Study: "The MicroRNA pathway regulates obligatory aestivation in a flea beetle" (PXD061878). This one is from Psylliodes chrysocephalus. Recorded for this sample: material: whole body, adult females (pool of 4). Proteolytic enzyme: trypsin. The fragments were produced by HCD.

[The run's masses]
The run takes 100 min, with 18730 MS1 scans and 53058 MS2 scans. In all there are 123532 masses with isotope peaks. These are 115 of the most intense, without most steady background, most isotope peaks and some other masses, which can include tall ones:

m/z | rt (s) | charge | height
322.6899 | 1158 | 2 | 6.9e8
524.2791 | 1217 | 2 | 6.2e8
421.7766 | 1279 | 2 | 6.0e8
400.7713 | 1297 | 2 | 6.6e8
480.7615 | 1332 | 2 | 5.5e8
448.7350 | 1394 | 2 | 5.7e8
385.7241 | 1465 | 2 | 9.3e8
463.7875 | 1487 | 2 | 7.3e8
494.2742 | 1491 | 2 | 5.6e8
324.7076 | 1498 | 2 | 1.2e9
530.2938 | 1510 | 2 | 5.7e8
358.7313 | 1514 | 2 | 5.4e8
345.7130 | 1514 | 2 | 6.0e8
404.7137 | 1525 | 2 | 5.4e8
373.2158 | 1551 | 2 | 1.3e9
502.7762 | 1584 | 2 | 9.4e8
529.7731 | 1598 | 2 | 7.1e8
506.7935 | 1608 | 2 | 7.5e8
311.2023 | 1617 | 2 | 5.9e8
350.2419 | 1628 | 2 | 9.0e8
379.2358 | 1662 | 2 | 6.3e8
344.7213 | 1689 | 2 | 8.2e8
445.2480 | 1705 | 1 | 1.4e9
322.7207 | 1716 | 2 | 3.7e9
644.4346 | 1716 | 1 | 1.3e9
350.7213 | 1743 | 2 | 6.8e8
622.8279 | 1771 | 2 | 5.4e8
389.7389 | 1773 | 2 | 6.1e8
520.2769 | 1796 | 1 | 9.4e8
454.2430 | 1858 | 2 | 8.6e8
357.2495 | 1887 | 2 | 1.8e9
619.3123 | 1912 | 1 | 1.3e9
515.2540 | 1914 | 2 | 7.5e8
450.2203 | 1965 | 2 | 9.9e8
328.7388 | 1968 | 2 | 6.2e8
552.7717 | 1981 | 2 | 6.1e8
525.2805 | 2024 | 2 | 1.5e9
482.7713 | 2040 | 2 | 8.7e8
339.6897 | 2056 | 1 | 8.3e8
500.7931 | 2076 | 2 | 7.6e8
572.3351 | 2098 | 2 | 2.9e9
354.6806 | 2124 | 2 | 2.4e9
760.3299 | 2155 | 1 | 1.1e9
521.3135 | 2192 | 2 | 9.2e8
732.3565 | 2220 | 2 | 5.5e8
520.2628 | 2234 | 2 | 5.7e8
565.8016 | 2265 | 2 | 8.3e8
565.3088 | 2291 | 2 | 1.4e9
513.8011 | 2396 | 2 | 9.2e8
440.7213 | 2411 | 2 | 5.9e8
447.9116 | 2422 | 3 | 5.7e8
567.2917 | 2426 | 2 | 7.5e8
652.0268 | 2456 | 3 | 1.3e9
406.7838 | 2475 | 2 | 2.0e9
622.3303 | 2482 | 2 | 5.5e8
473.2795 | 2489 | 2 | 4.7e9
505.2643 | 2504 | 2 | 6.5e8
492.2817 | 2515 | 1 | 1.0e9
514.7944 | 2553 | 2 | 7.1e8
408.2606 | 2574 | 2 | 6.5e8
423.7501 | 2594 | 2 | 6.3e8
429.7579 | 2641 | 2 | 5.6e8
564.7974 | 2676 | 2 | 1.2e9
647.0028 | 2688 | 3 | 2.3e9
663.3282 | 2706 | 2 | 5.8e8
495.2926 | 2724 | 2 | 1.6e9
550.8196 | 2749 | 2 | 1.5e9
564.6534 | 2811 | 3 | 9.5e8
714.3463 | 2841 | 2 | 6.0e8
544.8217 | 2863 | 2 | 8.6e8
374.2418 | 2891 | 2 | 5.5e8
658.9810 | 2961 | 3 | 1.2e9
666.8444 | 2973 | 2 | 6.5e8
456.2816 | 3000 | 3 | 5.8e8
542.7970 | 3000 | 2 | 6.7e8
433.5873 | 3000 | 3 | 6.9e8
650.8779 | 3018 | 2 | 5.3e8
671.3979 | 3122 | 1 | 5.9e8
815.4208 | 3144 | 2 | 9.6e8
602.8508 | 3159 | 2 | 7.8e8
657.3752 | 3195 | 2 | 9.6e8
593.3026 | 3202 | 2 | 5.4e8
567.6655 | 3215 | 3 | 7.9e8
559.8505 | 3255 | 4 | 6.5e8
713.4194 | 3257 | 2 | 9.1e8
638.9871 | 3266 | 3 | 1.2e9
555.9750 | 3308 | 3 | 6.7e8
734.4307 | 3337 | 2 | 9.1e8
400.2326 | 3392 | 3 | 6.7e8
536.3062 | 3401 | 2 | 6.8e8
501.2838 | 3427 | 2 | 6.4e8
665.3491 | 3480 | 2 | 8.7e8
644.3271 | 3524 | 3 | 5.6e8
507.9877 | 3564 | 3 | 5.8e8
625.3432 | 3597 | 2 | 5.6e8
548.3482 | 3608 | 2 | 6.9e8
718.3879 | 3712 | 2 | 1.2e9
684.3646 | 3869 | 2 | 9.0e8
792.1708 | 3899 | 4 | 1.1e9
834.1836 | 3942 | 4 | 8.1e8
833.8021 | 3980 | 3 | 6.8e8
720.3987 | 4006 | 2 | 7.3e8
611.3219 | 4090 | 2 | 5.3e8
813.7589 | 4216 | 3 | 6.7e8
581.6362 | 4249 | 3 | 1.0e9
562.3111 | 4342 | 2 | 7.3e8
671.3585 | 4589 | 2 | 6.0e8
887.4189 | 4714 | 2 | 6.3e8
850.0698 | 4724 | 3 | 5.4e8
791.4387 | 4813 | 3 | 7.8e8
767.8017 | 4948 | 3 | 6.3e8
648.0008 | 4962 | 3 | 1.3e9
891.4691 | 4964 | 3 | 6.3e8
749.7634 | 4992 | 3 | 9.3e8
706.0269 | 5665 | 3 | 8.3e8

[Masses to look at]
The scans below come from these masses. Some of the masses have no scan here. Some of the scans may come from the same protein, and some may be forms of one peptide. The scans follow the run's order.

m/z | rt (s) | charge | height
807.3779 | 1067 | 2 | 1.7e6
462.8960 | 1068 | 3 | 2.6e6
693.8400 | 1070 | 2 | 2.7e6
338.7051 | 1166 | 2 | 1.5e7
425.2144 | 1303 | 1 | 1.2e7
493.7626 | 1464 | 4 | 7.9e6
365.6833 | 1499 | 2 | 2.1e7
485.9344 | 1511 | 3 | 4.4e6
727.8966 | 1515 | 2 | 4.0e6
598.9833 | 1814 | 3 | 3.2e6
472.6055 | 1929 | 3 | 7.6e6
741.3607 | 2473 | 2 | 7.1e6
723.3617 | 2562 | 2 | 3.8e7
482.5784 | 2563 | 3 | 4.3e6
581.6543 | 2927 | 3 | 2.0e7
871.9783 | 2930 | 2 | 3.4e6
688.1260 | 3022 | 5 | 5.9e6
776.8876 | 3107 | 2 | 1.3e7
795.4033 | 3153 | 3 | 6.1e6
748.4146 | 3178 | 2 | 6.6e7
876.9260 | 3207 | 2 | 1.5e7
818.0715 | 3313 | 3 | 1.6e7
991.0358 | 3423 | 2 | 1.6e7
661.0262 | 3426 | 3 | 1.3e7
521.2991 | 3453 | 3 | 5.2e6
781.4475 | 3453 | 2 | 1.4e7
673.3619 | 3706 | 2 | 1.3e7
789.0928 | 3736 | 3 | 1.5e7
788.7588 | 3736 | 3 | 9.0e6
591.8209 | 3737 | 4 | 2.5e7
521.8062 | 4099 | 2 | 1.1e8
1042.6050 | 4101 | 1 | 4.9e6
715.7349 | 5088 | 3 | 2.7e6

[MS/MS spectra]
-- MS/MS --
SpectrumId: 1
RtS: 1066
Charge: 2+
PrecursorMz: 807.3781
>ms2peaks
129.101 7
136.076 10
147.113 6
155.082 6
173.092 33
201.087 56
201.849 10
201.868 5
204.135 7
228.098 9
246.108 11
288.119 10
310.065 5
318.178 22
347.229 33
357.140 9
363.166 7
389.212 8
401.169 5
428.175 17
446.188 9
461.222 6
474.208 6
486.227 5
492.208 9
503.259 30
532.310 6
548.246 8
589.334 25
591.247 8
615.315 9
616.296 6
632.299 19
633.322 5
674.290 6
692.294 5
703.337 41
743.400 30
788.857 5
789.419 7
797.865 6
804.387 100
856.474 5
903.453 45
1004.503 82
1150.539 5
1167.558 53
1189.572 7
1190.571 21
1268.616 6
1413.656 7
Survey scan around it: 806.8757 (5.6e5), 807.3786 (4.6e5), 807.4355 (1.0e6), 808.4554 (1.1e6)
Best match: AESGTYTVTAENANGK at M+1
Reliability: confident
Alternatives: none
Identified fragments:
| m/z | ion |
|---|---|
| 129.10 | y1-H2O |
| 136.08 | Y immonium |
| 147.11 | y1 |
| 173.09 | a2 |
| 201.09 | b2 |
| 204.14 | y2 |
| 228.10 | internal-SGT-H2O |
| 246.11 | internal-SGT |
| 288.12 | b3 |
| 318.18 | y3 |
| 389.21 | y4 |
| 428.18 | b5-H2O |
| 446.19 | b5 |
| 486.23 | y5-NH3 |
| 503.26 | y5 |
| 591.25 | b6-H2O |
| 632.30 | y6 |
| 692.29 | b7-H2O |
| 703.34 | y7 |
| 797.87 | prec-H2O 2+ |
| 804.39 | y8 |
| 903.45 | y9 |
| 1004.50 | y10 |
| 1150.54 | y11-NH3 |
| 1167.56 | y11 |
| 1268.62 | y12 |

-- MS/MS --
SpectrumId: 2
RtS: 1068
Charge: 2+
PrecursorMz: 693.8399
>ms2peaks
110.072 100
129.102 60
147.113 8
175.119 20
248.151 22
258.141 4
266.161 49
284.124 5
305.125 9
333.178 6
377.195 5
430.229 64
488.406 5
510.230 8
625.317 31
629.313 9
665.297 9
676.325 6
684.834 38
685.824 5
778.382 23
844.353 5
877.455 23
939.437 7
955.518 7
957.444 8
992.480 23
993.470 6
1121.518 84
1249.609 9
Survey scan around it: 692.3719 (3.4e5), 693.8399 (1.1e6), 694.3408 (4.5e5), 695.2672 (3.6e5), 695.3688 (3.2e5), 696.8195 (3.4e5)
Best match: HKEDVLFNNDR
Reliability: confident
Alternatives: none
Identified fragments:
| m/z | ion |
|---|---|
| 110.07 | H immonium |
| 175.12 | y1 |
| 248.15 | b2-H2O |
| 266.16 | b2 |
| 377.20 | b3-H2O |
| 430.23 | y7-H2O 2+ |
| 510.23 | b4 |
| 625.32 | y10 2+ |
| 665.30 | y5 |
| 684.83 | prec-H2O 2+ |
| 778.38 | y6 |
| 877.46 | y7 |
| 992.48 | y8 |
| 1121.52 | y9 |
| 1249.61 | y10 |

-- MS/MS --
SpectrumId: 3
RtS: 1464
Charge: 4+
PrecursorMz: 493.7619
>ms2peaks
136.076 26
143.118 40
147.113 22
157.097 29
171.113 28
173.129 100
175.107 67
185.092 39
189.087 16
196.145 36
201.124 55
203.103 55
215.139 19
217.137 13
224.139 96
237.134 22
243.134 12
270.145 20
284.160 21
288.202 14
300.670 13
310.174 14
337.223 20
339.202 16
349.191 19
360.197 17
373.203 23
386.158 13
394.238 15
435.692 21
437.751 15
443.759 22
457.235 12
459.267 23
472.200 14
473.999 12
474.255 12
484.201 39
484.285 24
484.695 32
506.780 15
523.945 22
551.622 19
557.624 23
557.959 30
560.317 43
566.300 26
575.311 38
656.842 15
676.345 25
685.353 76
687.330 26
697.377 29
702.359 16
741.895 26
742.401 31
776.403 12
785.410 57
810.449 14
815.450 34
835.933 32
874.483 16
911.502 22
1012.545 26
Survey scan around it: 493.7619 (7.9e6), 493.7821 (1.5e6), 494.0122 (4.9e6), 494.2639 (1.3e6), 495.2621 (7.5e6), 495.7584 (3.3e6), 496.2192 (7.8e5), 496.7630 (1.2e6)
Best match: TTVTSIGYHTTIHTVNAR
Reliability: confident
Alternatives: none
Identified fragments:
| m/z | ion |
|---|---|
| 136.08 | Y immonium |
| 143.12 | internal-IG-CO |
| 171.11 | internal-IG |
| 173.13 | internal-TV-CO |
| 175.11 | a2 |
| 185.09 | b2-H2O |
| 189.09 | internal-TS |
| 201.12 | internal-TV |
| 203.10 | b2 |
| 215.14 | internal-TI |
| 284.16 | b3-H2O |
| 349.19 | y6 2+ |
| 360.20 | y3 |
| 457.24 | y12 3+ |
| 459.27 | y4 |
| 506.78 | y9 2+ |
| 523.95 | y14 3+ |
| 557.62 | y15 3+ |
| 557.96 | y15 3+ isotope |
| 560.32 | y5 |
| 566.30 | y10-H2O 2+ |
| 575.31 | y10 2+ |
| 656.84 | y11 2+ |
| 676.35 | y12-H2O 2+ |
| 685.35 | y12 2+ |
| 697.38 | y6 |
| 741.90 | y13 2+ |
| 742.40 | y13 2+ isotope |
| 776.40 | y14-H2O 2+ |
| 785.41 | y14 2+ |
| 810.45 | y7 |
| 835.93 | y15 2+ |
| 911.50 | y8 |
| 1012.55 | y9 |

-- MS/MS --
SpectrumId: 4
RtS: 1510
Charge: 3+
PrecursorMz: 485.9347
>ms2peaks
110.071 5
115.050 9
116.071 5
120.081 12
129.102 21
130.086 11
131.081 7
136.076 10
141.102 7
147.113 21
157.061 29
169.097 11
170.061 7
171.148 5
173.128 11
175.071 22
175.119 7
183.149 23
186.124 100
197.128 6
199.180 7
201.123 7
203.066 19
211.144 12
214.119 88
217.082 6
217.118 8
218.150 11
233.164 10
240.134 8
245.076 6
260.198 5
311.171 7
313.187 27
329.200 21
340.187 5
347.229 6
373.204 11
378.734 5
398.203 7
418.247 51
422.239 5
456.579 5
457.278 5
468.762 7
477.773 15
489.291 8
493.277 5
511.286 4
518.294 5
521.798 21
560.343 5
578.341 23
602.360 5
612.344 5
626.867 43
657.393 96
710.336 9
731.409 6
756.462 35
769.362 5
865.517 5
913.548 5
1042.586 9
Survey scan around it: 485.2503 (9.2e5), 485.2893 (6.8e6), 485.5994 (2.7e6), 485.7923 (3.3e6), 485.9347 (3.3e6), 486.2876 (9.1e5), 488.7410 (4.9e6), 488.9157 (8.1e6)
Best match: SDPLETERPIVAK at M+1
Reliability: confident
Alternatives: none
Identified fragments:
| m/z | ion |
|---|---|
| 129.10 | y1-H2O |
| 130.09 | y1-NH3 |
| 147.11 | y1 |
| 175.07 | a2 |
| 201.12 | y2-NH3 |
| 203.07 | b2 |
| 218.15 | y2 |
| 340.19 | internal-PLE |
| 418.25 | y11 3+ |
| 457.28 | y8 2+ |
| 521.80 | y9 2+ |
| 578.34 | y10 2+ |
| 626.87 | y11 2+ |
| 913.55 | y8 |
| 1042.59 | y9 |

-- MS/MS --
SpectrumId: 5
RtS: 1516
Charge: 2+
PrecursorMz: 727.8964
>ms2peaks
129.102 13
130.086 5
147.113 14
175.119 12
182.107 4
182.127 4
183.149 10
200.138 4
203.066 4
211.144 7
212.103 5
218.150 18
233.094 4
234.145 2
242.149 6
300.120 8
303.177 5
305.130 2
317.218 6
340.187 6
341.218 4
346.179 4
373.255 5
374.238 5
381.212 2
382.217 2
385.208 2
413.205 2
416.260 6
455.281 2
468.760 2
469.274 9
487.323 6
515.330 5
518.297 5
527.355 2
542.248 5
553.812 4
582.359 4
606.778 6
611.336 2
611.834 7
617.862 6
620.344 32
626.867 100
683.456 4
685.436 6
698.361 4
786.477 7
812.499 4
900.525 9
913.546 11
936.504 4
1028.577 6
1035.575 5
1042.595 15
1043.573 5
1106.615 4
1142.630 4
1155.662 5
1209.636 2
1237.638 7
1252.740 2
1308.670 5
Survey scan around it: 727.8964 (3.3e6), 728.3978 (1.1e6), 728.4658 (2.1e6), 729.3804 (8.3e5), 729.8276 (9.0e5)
Best match: SDPLETERPIVAK
Reliability: confident
Alternatives: none
Identified fragments:
| m/z | ion |
|---|---|
| 129.10 | y1-H2O |
| 130.09 | y1-NH3 |
| 147.11 | y1 |
| 183.15 | internal-PL-CO |
| 200.14 | y2-H2O |
| 203.07 | b2 |
| 211.14 | internal-PL |
| 218.15 | y2 |
| 300.12 | b3 |
| 317.22 | y3 |
| 340.19 | internal-PLE |
| 385.21 | a4 |
| 413.21 | b4 |
| 527.36 | y5 |
| 542.25 | b5 |
| 617.86 | y11-H2O 2+ |
| 626.87 | y11 2+ |
| 683.46 | y6 |
| 812.50 | y7 |
| 913.55 | y8 |
| 1042.60 | y9 |
| 1155.66 | y10 |
| 1237.64 | b11 |
| 1252.74 | y11 |
| 1308.67 | b12 |

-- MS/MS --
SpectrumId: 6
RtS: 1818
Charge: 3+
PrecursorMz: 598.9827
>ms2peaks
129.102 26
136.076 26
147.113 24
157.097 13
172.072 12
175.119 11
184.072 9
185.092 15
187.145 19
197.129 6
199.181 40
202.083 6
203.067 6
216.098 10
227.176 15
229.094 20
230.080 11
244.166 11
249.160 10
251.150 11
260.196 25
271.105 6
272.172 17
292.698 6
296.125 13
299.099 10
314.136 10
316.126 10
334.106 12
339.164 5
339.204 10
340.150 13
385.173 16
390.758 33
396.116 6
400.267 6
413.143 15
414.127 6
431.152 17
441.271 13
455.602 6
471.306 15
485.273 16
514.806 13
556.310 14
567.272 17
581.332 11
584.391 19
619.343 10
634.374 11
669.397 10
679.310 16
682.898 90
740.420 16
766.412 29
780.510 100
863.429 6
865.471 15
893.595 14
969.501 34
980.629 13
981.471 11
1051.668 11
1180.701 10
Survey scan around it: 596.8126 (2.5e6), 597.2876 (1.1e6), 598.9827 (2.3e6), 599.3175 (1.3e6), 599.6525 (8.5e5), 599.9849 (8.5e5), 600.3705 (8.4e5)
Best match: GGNSDPSEASLPVIAKPR
Reliability: confident
Alternatives: none
Identified fragments:
| m/z | ion |
|---|---|
| 157.10 | internal-PS-CO |
| 172.07 | internal-GN |
| 175.12 | y1 |
| 184.07 | internal-NS-H2O |
| 185.09 | internal-PS |
| 197.13 | internal-PV |
| 202.08 | internal-NS |
| 203.07 | internal-SD |
| 229.09 | b3 |
| 272.17 | y2 |
| 292.70 | y5 2+ |
| 296.13 | internal-PSE-H2O |
| 299.10 | b4-NH3 |
| 314.14 | internal-PSE |
| 316.13 | b4 |
| 385.17 | internal-PSEA |
| 390.76 | y7 2+ |
| 400.27 | y3 |
| 413.14 | b5-H2O |
| 414.13 | b5-NH3 |
| 431.15 | b5 |
| 471.31 | y4 |
| 584.39 | y5 |
| 634.37 | y12 2+ |
| 682.90 | y13 2+ |
| 740.42 | y14 2+ |
| 780.51 | y7 |
| 893.60 | y8 |
| 980.63 | y9 |
| 1051.67 | y10 |
| 1180.70 | y11 |

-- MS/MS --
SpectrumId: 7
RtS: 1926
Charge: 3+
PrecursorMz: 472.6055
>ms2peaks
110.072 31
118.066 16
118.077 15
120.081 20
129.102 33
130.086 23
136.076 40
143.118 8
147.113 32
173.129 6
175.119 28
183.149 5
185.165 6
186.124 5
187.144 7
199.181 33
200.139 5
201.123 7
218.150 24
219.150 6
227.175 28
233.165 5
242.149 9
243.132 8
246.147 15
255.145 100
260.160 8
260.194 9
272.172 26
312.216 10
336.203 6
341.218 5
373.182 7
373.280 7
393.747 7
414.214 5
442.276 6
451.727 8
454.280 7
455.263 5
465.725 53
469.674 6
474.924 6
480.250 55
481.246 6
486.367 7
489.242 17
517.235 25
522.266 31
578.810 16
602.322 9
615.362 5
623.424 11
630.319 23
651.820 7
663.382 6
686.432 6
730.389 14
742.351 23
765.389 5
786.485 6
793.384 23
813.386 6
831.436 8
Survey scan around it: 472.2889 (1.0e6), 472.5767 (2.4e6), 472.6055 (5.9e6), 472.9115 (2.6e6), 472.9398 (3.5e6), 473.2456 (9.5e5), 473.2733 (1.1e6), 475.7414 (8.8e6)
Best match: RTDSGLYHILLK
Reliability: confident
Alternatives: none
Identified fragments:
| m/z | ion |
|---|---|
| 110.07 | H immonium |
| 129.10 | y1-H2O |
| 130.09 | y1-NH3 |
| 136.08 | Y immonium |
| 147.11 | y1 |
| 187.14 | y3 2+ |
| 260.19 | y2 |
| 312.22 | y5 2+ |
| 373.18 | b3 |
| 373.28 | y3 |
| 393.75 | y6 2+ |
| 414.21 | internal-LYH |
| 465.73 | b8 2+ |
| 486.37 | y4 |
| 489.24 | a5 |
| 517.24 | b5 |
| 522.27 | b9 2+ |
| 578.81 | b10 2+ |
| 602.32 | a6 |
| 623.42 | y5 |
| 630.32 | b6 |
| 765.39 | a7 |
| 786.49 | y6 |
| 793.38 | b7 |

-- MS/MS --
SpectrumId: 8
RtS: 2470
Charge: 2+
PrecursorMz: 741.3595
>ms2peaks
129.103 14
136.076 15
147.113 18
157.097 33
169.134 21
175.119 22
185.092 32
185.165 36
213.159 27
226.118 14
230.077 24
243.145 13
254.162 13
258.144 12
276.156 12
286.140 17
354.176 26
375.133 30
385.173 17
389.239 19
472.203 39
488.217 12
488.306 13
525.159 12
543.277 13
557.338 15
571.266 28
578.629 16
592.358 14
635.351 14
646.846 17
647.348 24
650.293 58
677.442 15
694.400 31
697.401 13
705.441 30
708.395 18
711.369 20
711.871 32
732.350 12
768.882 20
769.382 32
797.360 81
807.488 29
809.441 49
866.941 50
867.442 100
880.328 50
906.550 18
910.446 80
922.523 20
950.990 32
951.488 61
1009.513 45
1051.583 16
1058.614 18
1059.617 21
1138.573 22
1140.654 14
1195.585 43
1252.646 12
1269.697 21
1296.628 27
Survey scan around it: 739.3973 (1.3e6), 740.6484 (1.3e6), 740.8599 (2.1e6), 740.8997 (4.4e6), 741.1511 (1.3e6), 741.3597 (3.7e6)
Best match: DNGGSEITGYVIEK
Reliability: fairly confident
Alternatives: none
Identified fragments:
| m/z | ion |
|---|---|
| 129.10 | y1-H2O |
| 136.08 | Y immonium |
| 147.11 | y1 |
| 230.08 | b2 |
| 258.14 | y2-H2O |
| 276.16 | y2 |
| 389.24 | y3 |
| 488.31 | y4 |
| 708.40 | y6 |
| 732.35 | prec-H2O 2+ |
| 809.44 | y7 |
| 922.52 | y8 |
| 1252.65 | y12 |

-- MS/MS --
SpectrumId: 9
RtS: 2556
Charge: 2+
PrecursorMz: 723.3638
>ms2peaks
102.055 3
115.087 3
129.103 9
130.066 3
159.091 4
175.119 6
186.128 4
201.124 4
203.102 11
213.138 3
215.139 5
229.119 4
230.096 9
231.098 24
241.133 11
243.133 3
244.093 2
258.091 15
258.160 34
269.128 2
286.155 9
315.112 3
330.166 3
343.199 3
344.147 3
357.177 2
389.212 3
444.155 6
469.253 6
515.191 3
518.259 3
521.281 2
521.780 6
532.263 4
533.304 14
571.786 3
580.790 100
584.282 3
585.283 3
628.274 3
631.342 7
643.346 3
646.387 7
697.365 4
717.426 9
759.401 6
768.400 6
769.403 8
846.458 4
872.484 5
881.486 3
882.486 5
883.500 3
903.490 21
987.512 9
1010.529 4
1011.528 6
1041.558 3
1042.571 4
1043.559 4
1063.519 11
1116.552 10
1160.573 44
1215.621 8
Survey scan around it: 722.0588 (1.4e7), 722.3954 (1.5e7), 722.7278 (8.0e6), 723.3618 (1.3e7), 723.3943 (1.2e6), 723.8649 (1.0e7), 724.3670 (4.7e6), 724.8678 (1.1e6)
Best match: WVPC[Carbamidomethyl]GEAIGTSLR
Reliability: confident
Alternatives: none
Identified fragments:
| m/z | ion |
|---|---|
| 102.06 | E immonium |
| 159.09 | W immonium |
| 175.12 | y1 |
| 201.12 | internal-SL |
| 230.10 | internal-PC[Carbamidomethyl]-CO |
| 258.09 | internal-PC[Carbamidomethyl] |
| 258.16 | a2 |
| 286.16 | b2 |
| 315.11 | internal-PC[Carbamidomethyl]G |
| 343.20 | internal-AIGT |
| 444.16 | internal-PC[Carbamidomethyl]GE |
| 515.19 | internal-PC[Carbamidomethyl]GEA |
| 532.26 | y10 2+ |
| 533.30 | y5 |
| 571.79 | y11-H2O 2+ |
| 580.79 | y11 2+ |
| 628.27 | internal-PC[Carbamidomethyl]GEAI |
| 646.39 | y6 |
| 717.43 | y7 |
| 903.49 | y9 |
| 1063.52 | y10 |
| 1160.57 | y11 |
Apparently also in the isolation window: KKLEADINELEIALDHANK, 3+, precursor 722.06. Ions: y4 469.25, y5 584.28, y6 697.37, y7 768.40, y8 881.49, y9 1010.53, b9 1041.56

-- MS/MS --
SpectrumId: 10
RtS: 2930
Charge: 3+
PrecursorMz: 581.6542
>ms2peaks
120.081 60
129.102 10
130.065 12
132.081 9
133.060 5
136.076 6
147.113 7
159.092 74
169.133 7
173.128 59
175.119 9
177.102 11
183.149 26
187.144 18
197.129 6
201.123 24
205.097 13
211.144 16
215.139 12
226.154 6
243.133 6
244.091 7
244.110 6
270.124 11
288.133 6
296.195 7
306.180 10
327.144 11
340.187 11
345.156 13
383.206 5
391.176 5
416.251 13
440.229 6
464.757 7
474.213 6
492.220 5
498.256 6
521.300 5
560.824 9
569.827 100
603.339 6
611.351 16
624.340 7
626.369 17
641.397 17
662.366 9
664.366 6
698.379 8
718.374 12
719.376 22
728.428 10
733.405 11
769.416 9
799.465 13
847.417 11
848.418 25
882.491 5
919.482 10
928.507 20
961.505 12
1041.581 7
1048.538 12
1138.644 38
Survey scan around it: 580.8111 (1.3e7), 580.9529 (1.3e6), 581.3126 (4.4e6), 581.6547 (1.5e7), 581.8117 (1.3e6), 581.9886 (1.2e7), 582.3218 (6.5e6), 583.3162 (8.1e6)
Best match: FGWTIPIEASPKPTAK
Reliability: confident
Alternatives: none
Identified fragments:
| m/z | ion |
|---|---|
| 120.08 | F immonium |
| 129.10 | y1-H2O |
| 147.11 | y1 |
| 159.09 | W immonium |
| 177.10 | a2 |
| 183.15 | internal-IP-CO |
| 187.14 | internal-TI-CO |
| 197.13 | internal-TI-H2O |
| 201.12 | y2-NH3 |
| 205.10 | b2 |
| 211.14 | internal-IP |
| 215.14 | internal-TI |
| 226.15 | internal-PK |
| 243.13 | internal-IE |
| 244.11 | internal-GW |
| 270.12 | internal-WT-H2O |
| 288.13 | internal-WT |
| 327.14 | internal-GWT-H2O |
| 340.19 | internal-PIE |
| 345.16 | internal-GWT |
| 391.18 | b3 |
| 416.25 | y4 |
| 464.76 | y9 2+ |
| 474.21 | b4-H2O |
| 492.22 | b4 |
| 498.26 | internal-PIEAS |
| 521.30 | y10 2+ |
| 560.82 | y11-H2O 2+ |
| 569.83 | y11 2+ |
| 626.37 | y12 2+ |
| 641.40 | y6 |
| 728.43 | y7 |
| 799.47 | y8 |
| 928.51 | y9 |
| 1041.58 | y10 |
| 1138.64 | y11 |

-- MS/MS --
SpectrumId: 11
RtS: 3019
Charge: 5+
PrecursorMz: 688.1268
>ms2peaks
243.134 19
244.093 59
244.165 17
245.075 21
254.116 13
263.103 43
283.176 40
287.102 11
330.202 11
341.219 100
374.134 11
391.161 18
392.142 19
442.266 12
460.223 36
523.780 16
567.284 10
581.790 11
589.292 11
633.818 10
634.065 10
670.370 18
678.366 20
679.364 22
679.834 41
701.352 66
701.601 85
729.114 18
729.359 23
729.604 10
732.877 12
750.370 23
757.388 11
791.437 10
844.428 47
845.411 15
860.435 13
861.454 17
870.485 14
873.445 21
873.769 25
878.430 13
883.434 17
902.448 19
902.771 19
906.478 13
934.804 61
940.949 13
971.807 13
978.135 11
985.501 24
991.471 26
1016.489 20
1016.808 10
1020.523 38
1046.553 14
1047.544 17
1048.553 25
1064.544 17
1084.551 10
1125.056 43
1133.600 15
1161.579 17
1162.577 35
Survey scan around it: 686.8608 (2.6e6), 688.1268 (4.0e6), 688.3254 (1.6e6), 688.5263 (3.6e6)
Best match: NEFDEPSSPGKPAVTDWDKDHVDLEWTPPK
Reliability: confident
Alternatives: none
Identified fragments:
| m/z | ion |
|---|---|
| 244.09 | b2 |
| 244.17 | y2 |
| 283.18 | internal-PGK |
| 341.22 | y3 |
| 374.13 | b3-NH3 |
| 391.16 | b3 |
| 442.27 | y4 |
| 589.29 | y14 3+ |
| 732.88 | y12 2+ |
| 750.37 | y19 3+ |
| 757.39 | y6 |
| 844.43 | y22 3+ |
| 870.49 | y7 |
| 873.45 | y23 3+ |
| 883.43 | y14 2+ |
| 902.45 | y24 3+ |
| 934.80 | y25 3+ |
| 940.95 | y15 2+ |
| 985.50 | y8 |
| 991.47 | y16 2+ |
| 1125.06 | y19 2+ |

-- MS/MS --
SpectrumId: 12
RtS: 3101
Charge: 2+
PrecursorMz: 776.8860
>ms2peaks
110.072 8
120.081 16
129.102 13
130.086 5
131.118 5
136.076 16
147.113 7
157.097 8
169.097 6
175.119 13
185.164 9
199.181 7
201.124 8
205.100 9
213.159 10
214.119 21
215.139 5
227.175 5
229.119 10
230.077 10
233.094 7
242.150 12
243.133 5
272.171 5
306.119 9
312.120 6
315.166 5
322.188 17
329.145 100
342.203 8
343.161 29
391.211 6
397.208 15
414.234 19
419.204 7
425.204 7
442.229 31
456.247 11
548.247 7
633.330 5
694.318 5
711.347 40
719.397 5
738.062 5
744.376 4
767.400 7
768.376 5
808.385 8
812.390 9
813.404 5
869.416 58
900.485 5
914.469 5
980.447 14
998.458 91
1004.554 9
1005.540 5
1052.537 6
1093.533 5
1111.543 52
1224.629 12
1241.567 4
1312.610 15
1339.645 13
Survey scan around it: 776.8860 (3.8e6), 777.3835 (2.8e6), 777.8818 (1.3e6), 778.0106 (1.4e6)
Best match: VNDLIEGTPYEFR
Reliability: confident
Alternatives: none
Identified fragments:
| m/z | ion |
|---|---|
| 120.08 | F immonium |
| 136.08 | Y immonium |
| 175.12 | y1 |
| 199.18 | internal-LI-CO |
| 201.12 | internal-DL-CO |
| 214.12 | b2 |
| 215.14 | internal-IE-CO |
| 227.18 | internal-LI |
| 229.12 | internal-DL |
| 230.08 | internal-ND |
| 243.13 | internal-IE |
| 312.12 | b3-NH3 |
| 322.19 | y2 |
| 329.15 | b3 |
| 342.20 | internal-DLI |
| 343.16 | internal-NDL |
| 414.23 | a4 |
| 425.20 | b4-NH3 |
| 442.23 | b4 |
| 456.25 | internal-NDLI |
| 694.32 | y5-NH3 |
| 711.35 | y5 |
| 768.38 | prec-NH3 2+ |
| 812.39 | y6 |
| 869.42 | y7 |
| 980.45 | y8-H2O |
| 998.46 | y8 |
| 1093.53 | y9-H2O |
| 1111.54 | y9 |
| 1224.63 | y10 |
| 1339.65 | y11 |

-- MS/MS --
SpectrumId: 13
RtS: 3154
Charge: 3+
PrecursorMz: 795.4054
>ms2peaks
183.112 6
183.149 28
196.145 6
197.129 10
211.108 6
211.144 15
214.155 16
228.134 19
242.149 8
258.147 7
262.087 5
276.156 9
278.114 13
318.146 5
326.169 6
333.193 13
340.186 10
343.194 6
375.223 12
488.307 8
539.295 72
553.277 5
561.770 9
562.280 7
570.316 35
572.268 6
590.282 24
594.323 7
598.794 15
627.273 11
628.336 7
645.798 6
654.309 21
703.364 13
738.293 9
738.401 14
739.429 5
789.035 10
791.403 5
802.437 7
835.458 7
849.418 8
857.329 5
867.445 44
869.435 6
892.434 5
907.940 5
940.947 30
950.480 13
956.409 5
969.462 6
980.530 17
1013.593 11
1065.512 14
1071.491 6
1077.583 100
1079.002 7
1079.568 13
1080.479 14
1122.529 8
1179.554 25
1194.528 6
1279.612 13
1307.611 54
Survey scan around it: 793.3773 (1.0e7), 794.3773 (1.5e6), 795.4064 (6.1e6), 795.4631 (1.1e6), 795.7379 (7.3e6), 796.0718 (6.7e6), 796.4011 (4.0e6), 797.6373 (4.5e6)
Best match: LNWRPPADDGGQPIESYIVEK
Reliability: fairly confident
Alternatives: none
Identified fragments:
| m/z | ion |
|---|---|
| 183.15 | internal-PI-CO |
| 211.11 | b2-NH3 |
| 211.14 | internal-PI |
| 228.13 | b2 |
| 258.15 | y2-H2O |
| 276.16 | y2 |
| 340.19 | internal-PIE |
| 375.22 | y3 |
| 488.31 | y4 |
| 539.30 | y9 2+ |
| 561.77 | b10 2+ |
| 570.32 | b4 |
| 590.28 | b11 2+ |
| 594.32 | y10-H2O 2+ |
| 645.80 | b12-NH3 2+ |
| 654.31 | b12 2+ |
| 703.36 | internal-PIESYI |
| 738.40 | y6 |
| 835.46 | b7 |
| 867.45 | y7 |
| 907.94 | y17 2+ |
| 950.48 | b8 |
| 980.53 | y8 |
| 1065.51 | b9 |
| 1077.58 | y9 |
| 1122.53 | b10 |
| 1179.55 | b11 |
| 1279.61 | a12 |
| 1307.61 | b12 |

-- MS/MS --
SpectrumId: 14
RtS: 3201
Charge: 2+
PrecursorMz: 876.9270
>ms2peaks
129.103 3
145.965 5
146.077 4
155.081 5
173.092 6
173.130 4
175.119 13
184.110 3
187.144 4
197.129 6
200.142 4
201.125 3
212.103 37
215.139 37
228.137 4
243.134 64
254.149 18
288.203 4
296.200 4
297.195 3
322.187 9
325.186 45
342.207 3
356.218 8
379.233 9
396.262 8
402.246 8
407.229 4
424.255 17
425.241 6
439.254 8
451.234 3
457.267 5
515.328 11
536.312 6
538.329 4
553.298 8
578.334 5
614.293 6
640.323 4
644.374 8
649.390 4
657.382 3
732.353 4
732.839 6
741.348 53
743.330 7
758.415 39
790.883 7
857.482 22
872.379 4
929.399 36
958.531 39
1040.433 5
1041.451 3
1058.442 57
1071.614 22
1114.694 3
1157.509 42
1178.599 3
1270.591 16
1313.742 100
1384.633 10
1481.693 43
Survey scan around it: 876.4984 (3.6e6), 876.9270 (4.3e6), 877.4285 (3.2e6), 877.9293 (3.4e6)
Best match: ATVPNLVEGEEYEFR
Reliability: confident
Alternatives: none
Identified fragments:
| m/z | ion |
|---|---|
| 155.08 | b2-H2O |
| 173.09 | b2 |
| 175.12 | y1 |
| 254.15 | b3-H2O |
| 322.19 | y2 |
| 325.19 | internal-PNL |
| 424.26 | internal-VPNL |
| 451.23 | y3 |
| 553.30 | internal-PNLVE |
| 578.33 | b6-H2O |
| 614.29 | y4 |
| 732.84 | y12-NH3 2+ |
| 741.35 | y12 2+ |
| 743.33 | y5 |
| 790.88 | y13 2+ |
| 872.38 | y6 |
| 929.40 | y7 |
| 1040.43 | y8-H2O |
| 1058.44 | y8 |
| 1157.51 | y9 |
| 1270.59 | y10 |
| 1384.63 | y11 |
| 1481.69 | y12 |

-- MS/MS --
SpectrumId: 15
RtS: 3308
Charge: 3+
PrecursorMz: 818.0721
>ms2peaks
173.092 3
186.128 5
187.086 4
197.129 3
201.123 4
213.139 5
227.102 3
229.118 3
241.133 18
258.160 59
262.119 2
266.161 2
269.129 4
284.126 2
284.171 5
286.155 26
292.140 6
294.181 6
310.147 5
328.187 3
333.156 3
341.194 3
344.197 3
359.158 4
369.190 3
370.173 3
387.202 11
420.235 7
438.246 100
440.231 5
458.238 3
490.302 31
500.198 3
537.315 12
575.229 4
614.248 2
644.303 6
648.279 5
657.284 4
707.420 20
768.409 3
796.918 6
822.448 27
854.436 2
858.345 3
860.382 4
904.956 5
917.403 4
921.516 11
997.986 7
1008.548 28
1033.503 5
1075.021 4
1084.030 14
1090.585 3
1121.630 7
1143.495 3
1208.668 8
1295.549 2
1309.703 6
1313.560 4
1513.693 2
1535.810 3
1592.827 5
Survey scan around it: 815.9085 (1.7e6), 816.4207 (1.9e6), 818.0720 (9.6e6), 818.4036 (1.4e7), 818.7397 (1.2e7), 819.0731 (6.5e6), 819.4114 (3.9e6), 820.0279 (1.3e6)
Best match: WVTAGETDGPETSLSVDGLVPGHK
Reliability: confident
Alternatives: none
Identified fragments:
| m/z | ion |
|---|---|
| 173.09 | internal-TA |
| 197.13 | internal-VP |
| 201.12 | internal-VT |
| 227.10 | internal-PE |
| 258.16 | a2 |
| 266.16 | y2-H2O |
| 284.13 | internal-GPE |
| 284.17 | y2 |
| 286.16 | b2 |
| 292.14 | internal-PGH |
| 341.19 | y3 |
| 359.16 | internal-TAGE |
| 369.19 | b3-H2O |
| 387.20 | b3 |
| 420.24 | y4-H2O |
| 438.25 | y4 |
| 440.23 | b4-H2O |
| 458.24 | b4 |
| 537.32 | y5 |
| 644.30 | b6 |
| 707.42 | y7 |
| 768.41 | y15 2+ |
| 796.92 | y16 2+ |
| 822.45 | y8 |
| 854.44 | y17 2+ |
| 860.38 | b8 |
| 904.96 | y18 2+ |
| 917.40 | b9 |
| 921.52 | y9 |
| 997.99 | y20 2+ |
| 1008.55 | y10 |
| 1033.50 | y21 2+ |
| 1075.02 | y22-H2O 2+ |
| 1084.03 | y22 2+ |
| 1121.63 | y11 |
| 1143.50 | b11 |
| 1208.67 | y12 |
| 1309.70 | y13 |
| 1313.56 | b13-H2O |
| 1513.69 | b15-H2O |
| 1535.81 | y15 |
| 1592.83 | y16 |

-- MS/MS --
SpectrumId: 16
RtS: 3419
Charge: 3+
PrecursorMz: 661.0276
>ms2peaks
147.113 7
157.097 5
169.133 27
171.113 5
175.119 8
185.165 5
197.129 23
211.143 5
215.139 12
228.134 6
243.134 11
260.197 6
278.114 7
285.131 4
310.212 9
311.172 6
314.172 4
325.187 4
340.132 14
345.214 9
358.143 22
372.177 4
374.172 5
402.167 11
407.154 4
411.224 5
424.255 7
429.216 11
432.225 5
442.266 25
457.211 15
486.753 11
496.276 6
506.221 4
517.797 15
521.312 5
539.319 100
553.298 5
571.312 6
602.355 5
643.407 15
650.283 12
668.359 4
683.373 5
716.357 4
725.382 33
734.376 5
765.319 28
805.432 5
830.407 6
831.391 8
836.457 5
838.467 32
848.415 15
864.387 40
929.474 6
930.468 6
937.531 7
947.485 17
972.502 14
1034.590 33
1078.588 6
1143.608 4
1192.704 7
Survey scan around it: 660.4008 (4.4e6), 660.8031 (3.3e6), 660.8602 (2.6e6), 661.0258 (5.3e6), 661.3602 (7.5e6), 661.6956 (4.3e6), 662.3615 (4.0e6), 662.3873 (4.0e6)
Best match: VGATIEYNVPVIGEPPPTK
Reliability: confident
Alternatives: none
Identified fragments:
| m/z | ion |
|---|---|
| 147.11 | y1 |
| 157.10 | b2 |
| 169.13 | internal-VP-CO |
| 171.11 | internal-IG |
| 197.13 | internal-VP |
| 215.14 | internal-TI |
| 228.13 | b3 |
| 243.13 | internal-IE |
| 278.11 | internal-YN |
| 310.21 | internal-PVI |
| 311.17 | b4-H2O |
| 345.21 | y3 |
| 407.15 | internal-EYN |
| 411.22 | y8-NH3 2+ |
| 424.26 | b5-H2O |
| 442.27 | b5 |
| 496.28 | internal-PVIGE |
| 506.22 | internal-EYNV |
| 517.80 | y10 2+ |
| 521.31 | y5-H2O |
| 539.32 | y5 |
| 553.30 | b6-H2O |
| 571.31 | b6 |
| 668.36 | y6 |
| 716.36 | b7-H2O |
| 725.38 | y7 |
| 734.38 | b7 |
| 830.41 | b8-H2O |
| 831.39 | b8-NH3 |
| 838.47 | y8 |
| 848.42 | b8 |
| 929.47 | b9-H2O |
| 937.53 | y9 |
| 947.49 | b9 |
| 1034.59 | y10 |
| 1143.61 | b11 |

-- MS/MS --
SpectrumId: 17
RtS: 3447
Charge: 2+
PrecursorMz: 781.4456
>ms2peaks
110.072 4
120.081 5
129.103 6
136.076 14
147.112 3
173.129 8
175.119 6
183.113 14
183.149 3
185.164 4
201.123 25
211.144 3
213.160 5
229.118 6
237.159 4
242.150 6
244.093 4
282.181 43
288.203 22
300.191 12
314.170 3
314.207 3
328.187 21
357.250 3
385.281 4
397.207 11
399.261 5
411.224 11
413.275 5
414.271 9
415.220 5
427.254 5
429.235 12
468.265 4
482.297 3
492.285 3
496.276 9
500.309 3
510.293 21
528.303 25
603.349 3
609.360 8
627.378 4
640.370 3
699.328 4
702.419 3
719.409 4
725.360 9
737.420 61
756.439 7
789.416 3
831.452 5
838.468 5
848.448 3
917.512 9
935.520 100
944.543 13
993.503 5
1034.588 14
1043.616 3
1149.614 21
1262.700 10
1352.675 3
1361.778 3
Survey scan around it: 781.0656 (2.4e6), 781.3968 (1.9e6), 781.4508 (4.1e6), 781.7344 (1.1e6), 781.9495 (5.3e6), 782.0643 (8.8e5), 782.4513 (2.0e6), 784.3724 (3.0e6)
Best match: VTVLDVPTPPEGPLK
Reliability: confident
Alternatives: none
Identified fragments:
| m/z | ion |
|---|---|
| 129.10 | y1-H2O |
| 147.11 | y1 |
| 173.13 | a2 |
| 183.11 | b2-H2O |
| 183.15 | internal-PL-CO |
| 185.16 | internal-VL-CO |
| 201.12 | b2 |
| 211.14 | internal-PL |
| 213.16 | internal-VL |
| 229.12 | internal-LD |
| 282.18 | b3-H2O |
| 300.19 | b3 |
| 314.21 | internal-TVL |
| 328.19 | internal-VLD |
| 357.25 | y3 |
| 385.28 | a4 |
| 397.21 | internal-EGPL |
| 411.22 | y8-NH3 2+ |
| 413.28 | b4 |
| 414.27 | y4 |
| 427.25 | internal-VLDV |
| 429.24 | internal-TVLD |
| 468.27 | y9 2+ |
| 500.31 | a5 |
| 510.29 | b5-H2O |
| 528.30 | b5 |
| 609.36 | b6-H2O |
| 627.38 | b6 |
| 640.37 | y6 |
| 719.41 | y7-H2O |
| 737.42 | y7 |
| 838.47 | y8 |
| 917.51 | y9-H2O |
| 935.52 | y9 |
| 1034.59 | y10 |
| 1149.61 | y11 |
| 1262.70 | y12 |
| 1361.78 | y13 |

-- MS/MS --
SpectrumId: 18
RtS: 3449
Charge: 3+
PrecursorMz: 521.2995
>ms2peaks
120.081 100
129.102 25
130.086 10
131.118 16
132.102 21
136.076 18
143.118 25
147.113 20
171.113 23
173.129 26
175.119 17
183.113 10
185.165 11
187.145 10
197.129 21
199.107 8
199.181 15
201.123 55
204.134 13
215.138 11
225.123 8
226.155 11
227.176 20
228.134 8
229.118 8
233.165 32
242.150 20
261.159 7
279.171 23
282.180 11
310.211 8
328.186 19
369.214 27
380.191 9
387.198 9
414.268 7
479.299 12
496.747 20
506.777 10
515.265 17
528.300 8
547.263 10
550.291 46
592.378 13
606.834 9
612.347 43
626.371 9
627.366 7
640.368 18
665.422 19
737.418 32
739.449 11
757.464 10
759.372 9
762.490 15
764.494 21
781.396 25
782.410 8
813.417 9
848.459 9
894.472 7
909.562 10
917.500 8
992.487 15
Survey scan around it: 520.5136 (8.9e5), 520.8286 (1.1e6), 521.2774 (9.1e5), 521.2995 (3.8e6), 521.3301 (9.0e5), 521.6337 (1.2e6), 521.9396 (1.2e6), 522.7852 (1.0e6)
The same neutral mass as scan 17, at another charge and at about the same time. Shared peaks include scan 17's b2, b5, b6, y1, y4, y6 and y7.
Best match: VTVLDVPTPPEGPLK
Reliability: confident
Alternatives: none
Identified fragments:
| m/z | ion |
|---|---|
| 129.10 | y1-H2O |
| 130.09 | y1-NH3 |
| 147.11 | y1 |
| 173.13 | a2 |
| 183.11 | b2-H2O |
| 201.12 | b2 |
| 282.18 | b3-H2O |
| 328.19 | internal-VLD |
| 369.21 | y7 2+ |
| 414.27 | y4 |
| 528.30 | b5 |
| 627.37 | b6 |
| 640.37 | y6 |
| 737.42 | y7 |
| 917.50 | y9-H2O |

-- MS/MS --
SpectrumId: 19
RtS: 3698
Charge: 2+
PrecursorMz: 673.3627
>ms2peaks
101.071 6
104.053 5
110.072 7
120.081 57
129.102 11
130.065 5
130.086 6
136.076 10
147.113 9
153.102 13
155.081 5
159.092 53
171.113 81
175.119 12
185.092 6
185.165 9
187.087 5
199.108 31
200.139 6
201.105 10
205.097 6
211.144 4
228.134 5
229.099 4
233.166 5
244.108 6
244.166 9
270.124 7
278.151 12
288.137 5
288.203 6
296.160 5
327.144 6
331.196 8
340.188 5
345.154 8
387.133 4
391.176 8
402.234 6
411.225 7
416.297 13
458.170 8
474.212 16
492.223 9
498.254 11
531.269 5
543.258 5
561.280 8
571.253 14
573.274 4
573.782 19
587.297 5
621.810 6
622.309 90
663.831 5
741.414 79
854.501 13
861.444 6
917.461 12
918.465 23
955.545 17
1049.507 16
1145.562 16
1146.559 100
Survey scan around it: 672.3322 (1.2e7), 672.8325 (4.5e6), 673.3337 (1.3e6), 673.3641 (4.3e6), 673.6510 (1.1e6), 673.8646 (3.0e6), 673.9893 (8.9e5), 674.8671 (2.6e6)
Compared with scan 10, this peptide measures about 397.23 Da lighter. Recurring here: scan 10's b2, b3, b4 and y1. Moved by the same mass: scan 10's y6 to 244.17 (y2 here), y7 to 331.20 (y3 here), y8 to 402.23 (y4 here), y11 to 741.41 (y7 here).
Best match: FGWTIPIEASPK
Reliability: confident
Alternatives: none
Identified fragments:
| m/z | ion |
|---|---|
| 120.08 | F immonium |
| 129.10 | y1-H2O |
| 130.09 | y1-NH3 |
| 147.11 | y1 |
| 159.09 | W immonium |
| 187.09 | b2-H2O |
| 205.10 | b2 |
| 244.17 | y2 |
| 327.14 | internal-GWT-H2O |
| 331.20 | y3 |
| 340.19 | internal-PIE |
| 345.15 | internal-GWT |
| 391.18 | b3 |
| 402.23 | y4 |
| 411.23 | internal-PIEA |
| 474.21 | b4-H2O |
| 492.22 | b4 |
| 498.25 | internal-PIEAS |
| 587.30 | b5-H2O |
| 741.41 | y7 |
| 854.50 | y8 |
| 955.55 | y9 |

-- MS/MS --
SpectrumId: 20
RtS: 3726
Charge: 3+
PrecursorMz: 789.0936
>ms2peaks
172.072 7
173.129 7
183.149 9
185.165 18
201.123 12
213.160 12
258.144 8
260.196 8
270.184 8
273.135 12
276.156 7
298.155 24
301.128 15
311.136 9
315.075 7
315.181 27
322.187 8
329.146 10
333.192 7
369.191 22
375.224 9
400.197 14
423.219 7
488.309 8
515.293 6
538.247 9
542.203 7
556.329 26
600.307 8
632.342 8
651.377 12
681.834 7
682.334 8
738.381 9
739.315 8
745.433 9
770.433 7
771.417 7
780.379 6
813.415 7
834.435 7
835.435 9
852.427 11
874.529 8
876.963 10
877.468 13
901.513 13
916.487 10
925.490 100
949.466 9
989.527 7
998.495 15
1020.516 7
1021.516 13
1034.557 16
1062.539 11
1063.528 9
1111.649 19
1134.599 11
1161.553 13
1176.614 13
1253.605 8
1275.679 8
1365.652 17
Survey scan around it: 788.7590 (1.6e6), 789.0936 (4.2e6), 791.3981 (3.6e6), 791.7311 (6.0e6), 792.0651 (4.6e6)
Best match: LSWKPPLDDGGSPILHYIVEK at M+1
Reliability: confident
Alternatives: none
Identified fragments:
| m/z | ion |
|---|---|
| 173.13 | a2 |
| 201.12 | b2 |
| 258.14 | y2-H2O |
| 276.16 | y2 |
| 369.19 | b3-H2O |
| 375.22 | y3 |
| 488.31 | y4 |
| 515.29 | b4 |
| 538.25 | internal-PPLDD |
| 556.33 | y9 2+ |
| 651.38 | y5 |
| 876.96 | y16 2+ |
| 877.47 | y16 2+ isotope |
| 901.51 | y7 |
| 916.49 | y17-H2O 2+ |
| 925.49 | y17 2+ |
| 989.53 | y18 2+ |
| 1111.65 | y9 |
| 1253.61 | b12 |

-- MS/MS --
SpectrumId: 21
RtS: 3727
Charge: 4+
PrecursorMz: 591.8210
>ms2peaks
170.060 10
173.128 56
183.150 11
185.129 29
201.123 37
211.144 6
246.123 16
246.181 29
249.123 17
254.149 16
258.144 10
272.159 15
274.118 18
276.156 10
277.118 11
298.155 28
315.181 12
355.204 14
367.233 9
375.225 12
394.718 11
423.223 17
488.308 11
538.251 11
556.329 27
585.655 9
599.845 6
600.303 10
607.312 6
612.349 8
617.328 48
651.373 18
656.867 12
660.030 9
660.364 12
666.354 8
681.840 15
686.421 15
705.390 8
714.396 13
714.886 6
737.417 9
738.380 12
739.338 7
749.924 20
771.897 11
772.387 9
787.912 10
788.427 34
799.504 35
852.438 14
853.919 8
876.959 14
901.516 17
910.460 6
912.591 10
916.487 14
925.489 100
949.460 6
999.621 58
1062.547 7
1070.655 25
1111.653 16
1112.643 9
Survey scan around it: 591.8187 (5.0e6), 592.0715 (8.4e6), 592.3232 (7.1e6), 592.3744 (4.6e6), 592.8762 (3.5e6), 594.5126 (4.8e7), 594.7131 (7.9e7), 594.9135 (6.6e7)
Best match: LSWKPPLDDGGSPILHYIVEK
Reliability: confident
Alternatives: none
Identified fragments:
| m/z | ion |
|---|---|
| 173.13 | a2 |
| 183.15 | internal-PL-CO |
| 201.12 | b2 |
| 211.14 | internal-PL |
| 246.12 | internal-SW-CO |
| 258.14 | y2-H2O |
| 274.12 | internal-SW |
| 276.16 | y2 |
| 315.18 | internal-WK |
| 355.20 | b6 2+ |
| 375.23 | y3 |
| 394.72 | y6 2+ |
| 423.22 | internal-PPLD |
| 488.31 | y4 |
| 538.25 | internal-PPLDD |
| 556.33 | y9 2+ |
| 599.85 | y10 2+ |
| 612.35 | b5 |
| 617.33 | y17 3+ |
| 651.37 | y5 |
| 656.87 | y12 2+ |
| 660.03 | y18 3+ |
| 660.36 | y18 3+ isotope |
| 771.90 | y14 2+ |
| 788.43 | y6 |
| 876.96 | y16 2+ |
| 901.52 | y7 |
| 916.49 | y17-H2O 2+ |
| 925.49 | y17 2+ |
| 1111.65 | y9 |

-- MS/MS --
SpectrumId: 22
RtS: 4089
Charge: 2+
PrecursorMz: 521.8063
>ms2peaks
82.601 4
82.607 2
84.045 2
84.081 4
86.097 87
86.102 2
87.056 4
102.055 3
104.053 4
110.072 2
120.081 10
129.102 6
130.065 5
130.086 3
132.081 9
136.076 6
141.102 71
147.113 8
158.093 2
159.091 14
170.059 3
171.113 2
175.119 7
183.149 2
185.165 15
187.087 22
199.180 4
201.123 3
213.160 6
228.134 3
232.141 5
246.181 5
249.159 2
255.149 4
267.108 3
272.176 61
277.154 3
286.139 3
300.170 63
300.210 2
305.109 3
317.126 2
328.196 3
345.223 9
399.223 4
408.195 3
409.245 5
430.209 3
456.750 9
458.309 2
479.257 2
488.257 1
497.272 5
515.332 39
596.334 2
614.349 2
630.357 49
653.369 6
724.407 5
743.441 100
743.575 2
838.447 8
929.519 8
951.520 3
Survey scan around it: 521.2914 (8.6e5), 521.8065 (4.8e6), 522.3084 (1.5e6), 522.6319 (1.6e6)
Best match: LWLDGIIGR
Reliability: confident
Alternatives: none
Identified fragments:
| m/z | ion |
|---|---|
| 86.10 | L/I immonium |
| 158.09 | y1-NH3 |
| 159.09 | W immonium |
| 171.11 | internal-GI |
| 175.12 | y1 |
| 232.14 | y2 |
| 272.18 | a2 |
| 286.14 | internal-LDG |
| 300.17 | b2 |
| 328.20 | y3-NH3 |
| 345.22 | y3 |
| 399.22 | internal-LDGI |
| 456.75 | y8-NH3 2+ |
| 458.31 | y4 |
| 515.33 | y5 |
| 630.36 | y6 |
| 743.44 | y7 |
| 929.52 | y8 |
Apparently also in the isolation window: VLGGTSVLNAMLYVK, 3+, precursor 522.30. Ions: y1 147.11, b2 213.16, y2 246.18, y3 409.25, b7 614.35, y5 653.37, y6 724.41, y7 838.45

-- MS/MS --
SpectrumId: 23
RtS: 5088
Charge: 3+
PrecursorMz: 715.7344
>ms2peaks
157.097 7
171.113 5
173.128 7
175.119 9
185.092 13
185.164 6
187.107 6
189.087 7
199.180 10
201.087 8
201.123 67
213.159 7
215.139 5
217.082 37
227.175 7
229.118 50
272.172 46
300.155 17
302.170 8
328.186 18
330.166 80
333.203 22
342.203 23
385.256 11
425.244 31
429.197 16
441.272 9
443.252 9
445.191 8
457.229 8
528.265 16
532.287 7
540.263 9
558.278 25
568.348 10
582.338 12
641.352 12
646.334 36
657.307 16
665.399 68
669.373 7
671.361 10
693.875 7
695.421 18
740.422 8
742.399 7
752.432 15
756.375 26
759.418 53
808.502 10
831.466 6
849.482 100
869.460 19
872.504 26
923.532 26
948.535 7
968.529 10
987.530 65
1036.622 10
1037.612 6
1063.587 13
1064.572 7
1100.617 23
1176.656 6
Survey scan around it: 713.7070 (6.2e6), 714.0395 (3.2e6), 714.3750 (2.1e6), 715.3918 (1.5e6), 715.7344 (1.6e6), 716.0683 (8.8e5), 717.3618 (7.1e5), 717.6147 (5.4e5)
Best match: DIAEVEVIVLDVPSPPGGPLK at M+1
Reliability: confident
Alternatives: none
Identified fragments:
| m/z | ion |
|---|---|
| 157.10 | internal-PS-CO |
| 185.09 | internal-PS |
| 185.16 | internal-VI-CO |
| 201.09 | internal-AE |
| 201.12 | a2 |
| 213.16 | internal-VI |
| 229.12 | b2 |
| 300.16 | b3 |
| 328.19 | internal-VEV |
| 333.20 | y7 2+ |
| 342.20 | internal-EVI |
| 425.24 | y9 2+ |
| 429.20 | b4 |
| 441.27 | internal-VEVI |
| 457.23 | internal-EVEV |
| 528.27 | b5 |
| 532.29 | y11 2+ |
| 568.35 | y6 |
| 657.31 | b6 |
| 665.40 | y7 |
| 752.43 | y8 |
| 756.38 | b7 |
| 831.47 | y9-H2O |
| 849.48 | y9 |
| 869.46 | b8 |
| 968.53 | b9 |
| 1063.59 | y11 |
| 1176.66 | y12 |

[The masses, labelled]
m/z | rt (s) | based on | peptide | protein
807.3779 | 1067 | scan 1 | AESGTYTVTAENANGK at M+1 | non-specific serine/threonine protein kinase (A0A9P0CR31)
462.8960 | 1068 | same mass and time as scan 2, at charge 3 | HKEDVLFNNDR | non-specific serine/threonine protein kinase (A0A9P0CR31)
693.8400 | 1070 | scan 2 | HKEDVLFNNDR | non-specific serine/threonine protein kinase (A0A9P0CR31)
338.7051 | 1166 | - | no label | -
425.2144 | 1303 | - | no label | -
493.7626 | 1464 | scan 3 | TTVTSIGYHTTIHTVNAR | non-specific serine/threonine protein kinase (A0A9P0CR31)
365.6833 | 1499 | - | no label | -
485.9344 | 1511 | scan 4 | SDPLETERPIVAK at M+1 | non-specific serine/threonine protein kinase (A0A9P0CR31)
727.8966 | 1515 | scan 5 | SDPLETERPIVAK | non-specific serine/threonine protein kinase (A0A9P0CR31)
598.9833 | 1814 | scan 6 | GGNSDPSEASLPVIAKPR | non-specific serine/threonine protein kinase (A0A9P0CR31)
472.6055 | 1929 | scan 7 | RTDSGLYHILLK | non-specific serine/threonine protein kinase (A0A9P0CR31)
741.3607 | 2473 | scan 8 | DNGGSEITGYVIEK | non-specific serine/threonine protein kinase (A0A9P0CR31)
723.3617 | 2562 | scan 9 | WVPC[Carbamidomethyl]GEAIGTSLR | non-specific serine/threonine protein kinase (A0A9P0CR31)
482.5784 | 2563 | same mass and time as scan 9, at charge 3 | WVPC[Carbamidomethyl]GEAIGTSLR | non-specific serine/threonine protein kinase (A0A9P0CR31)
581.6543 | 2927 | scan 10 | FGWTIPIEASPKPTAK | non-specific serine/threonine protein kinase (A0A9P0CR31)
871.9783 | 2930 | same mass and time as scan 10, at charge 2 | FGWTIPIEASPKPTAK | non-specific serine/threonine protein kinase (A0A9P0CR31)
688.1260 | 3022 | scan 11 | NEFDEPSSPGKPAVTDWDKDHVDLEWTPPK | non-specific serine/threonine protein kinase (A0A9P0CR31)
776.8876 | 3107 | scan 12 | VNDLIEGTPYEFR | non-specific serine/threonine protein kinase (A0A9P0CR31)
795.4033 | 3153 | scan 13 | LNWRPPADDGGQPIESYIVEK | non-specific serine/threonine protein kinase (A0A9P0CR31)
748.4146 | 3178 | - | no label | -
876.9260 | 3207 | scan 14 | ATVPNLVEGEEYEFR | non-specific serine/threonine protein kinase (A0A9P0CR31)
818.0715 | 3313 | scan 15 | WVTAGETDGPETSLSVDGLVPGHK | non-specific serine/threonine protein kinase (A0A9P0CR31)
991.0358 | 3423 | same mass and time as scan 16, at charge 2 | VGATIEYNVPVIGEPPPTK | non-specific serine/threonine protein kinase (A0A9P0CR31)
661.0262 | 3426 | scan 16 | VGATIEYNVPVIGEPPPTK | non-specific serine/threonine protein kinase (A0A9P0CR31)
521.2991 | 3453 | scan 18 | VTVLDVPTPPEGPLK | non-specific serine/threonine protein kinase (A0A9P0CR31)
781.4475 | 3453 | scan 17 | VTVLDVPTPPEGPLK | non-specific serine/threonine protein kinase (A0A9P0CR31)
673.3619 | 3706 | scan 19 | FGWTIPIEASPK | non-specific serine/threonine protein kinase (A0A9P0CR31)
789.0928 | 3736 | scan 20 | LSWKPPLDDGGSPILHYIVEK at M+1 | non-specific serine/threonine protein kinase (A0A9P0CR31)
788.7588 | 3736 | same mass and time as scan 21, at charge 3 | LSWKPPLDDGGSPILHYIVEK | non-specific serine/threonine protein kinase (A0A9P0CR31)
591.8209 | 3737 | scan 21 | LSWKPPLDDGGSPILHYIVEK | non-specific serine/threonine protein kinase (A0A9P0CR31)
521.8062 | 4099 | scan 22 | LWLDGIIGR | non-specific serine/threonine protein kinase (A0A9P0CR31)
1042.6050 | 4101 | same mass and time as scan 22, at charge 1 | LWLDGIIGR | non-specific serine/threonine protein kinase (A0A9P0CR31)
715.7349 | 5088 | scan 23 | DIAEVEVIVLDVPSPPGGPLK at M+1 | non-specific serine/threonine protein kinase (A0A9P0CR31)

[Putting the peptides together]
- Scans 1, 2, 3, 4, 5, 6, 7, 8, 9, 10, 11, 12, 13, 14, 15, 16, 17, 18, 19, 20, 21, 22 and 23: 20 peptides of non-specific serine/threonine protein kinase (PSYICH_LOCUS4557, A0A9P0CR31). These scans cover residues 5002-5038, 5049-5069, 5077-5100, 5193-5205, 5247-5265, 5269-5279, 5321-5335, 5374-5386, 5485-5499, 5506-5523, 5545-5560, 5640-5660, 5716-5745, 5868-5897, 5941-5954, 6001-6013 and 6122-6130 of its 8904 residues.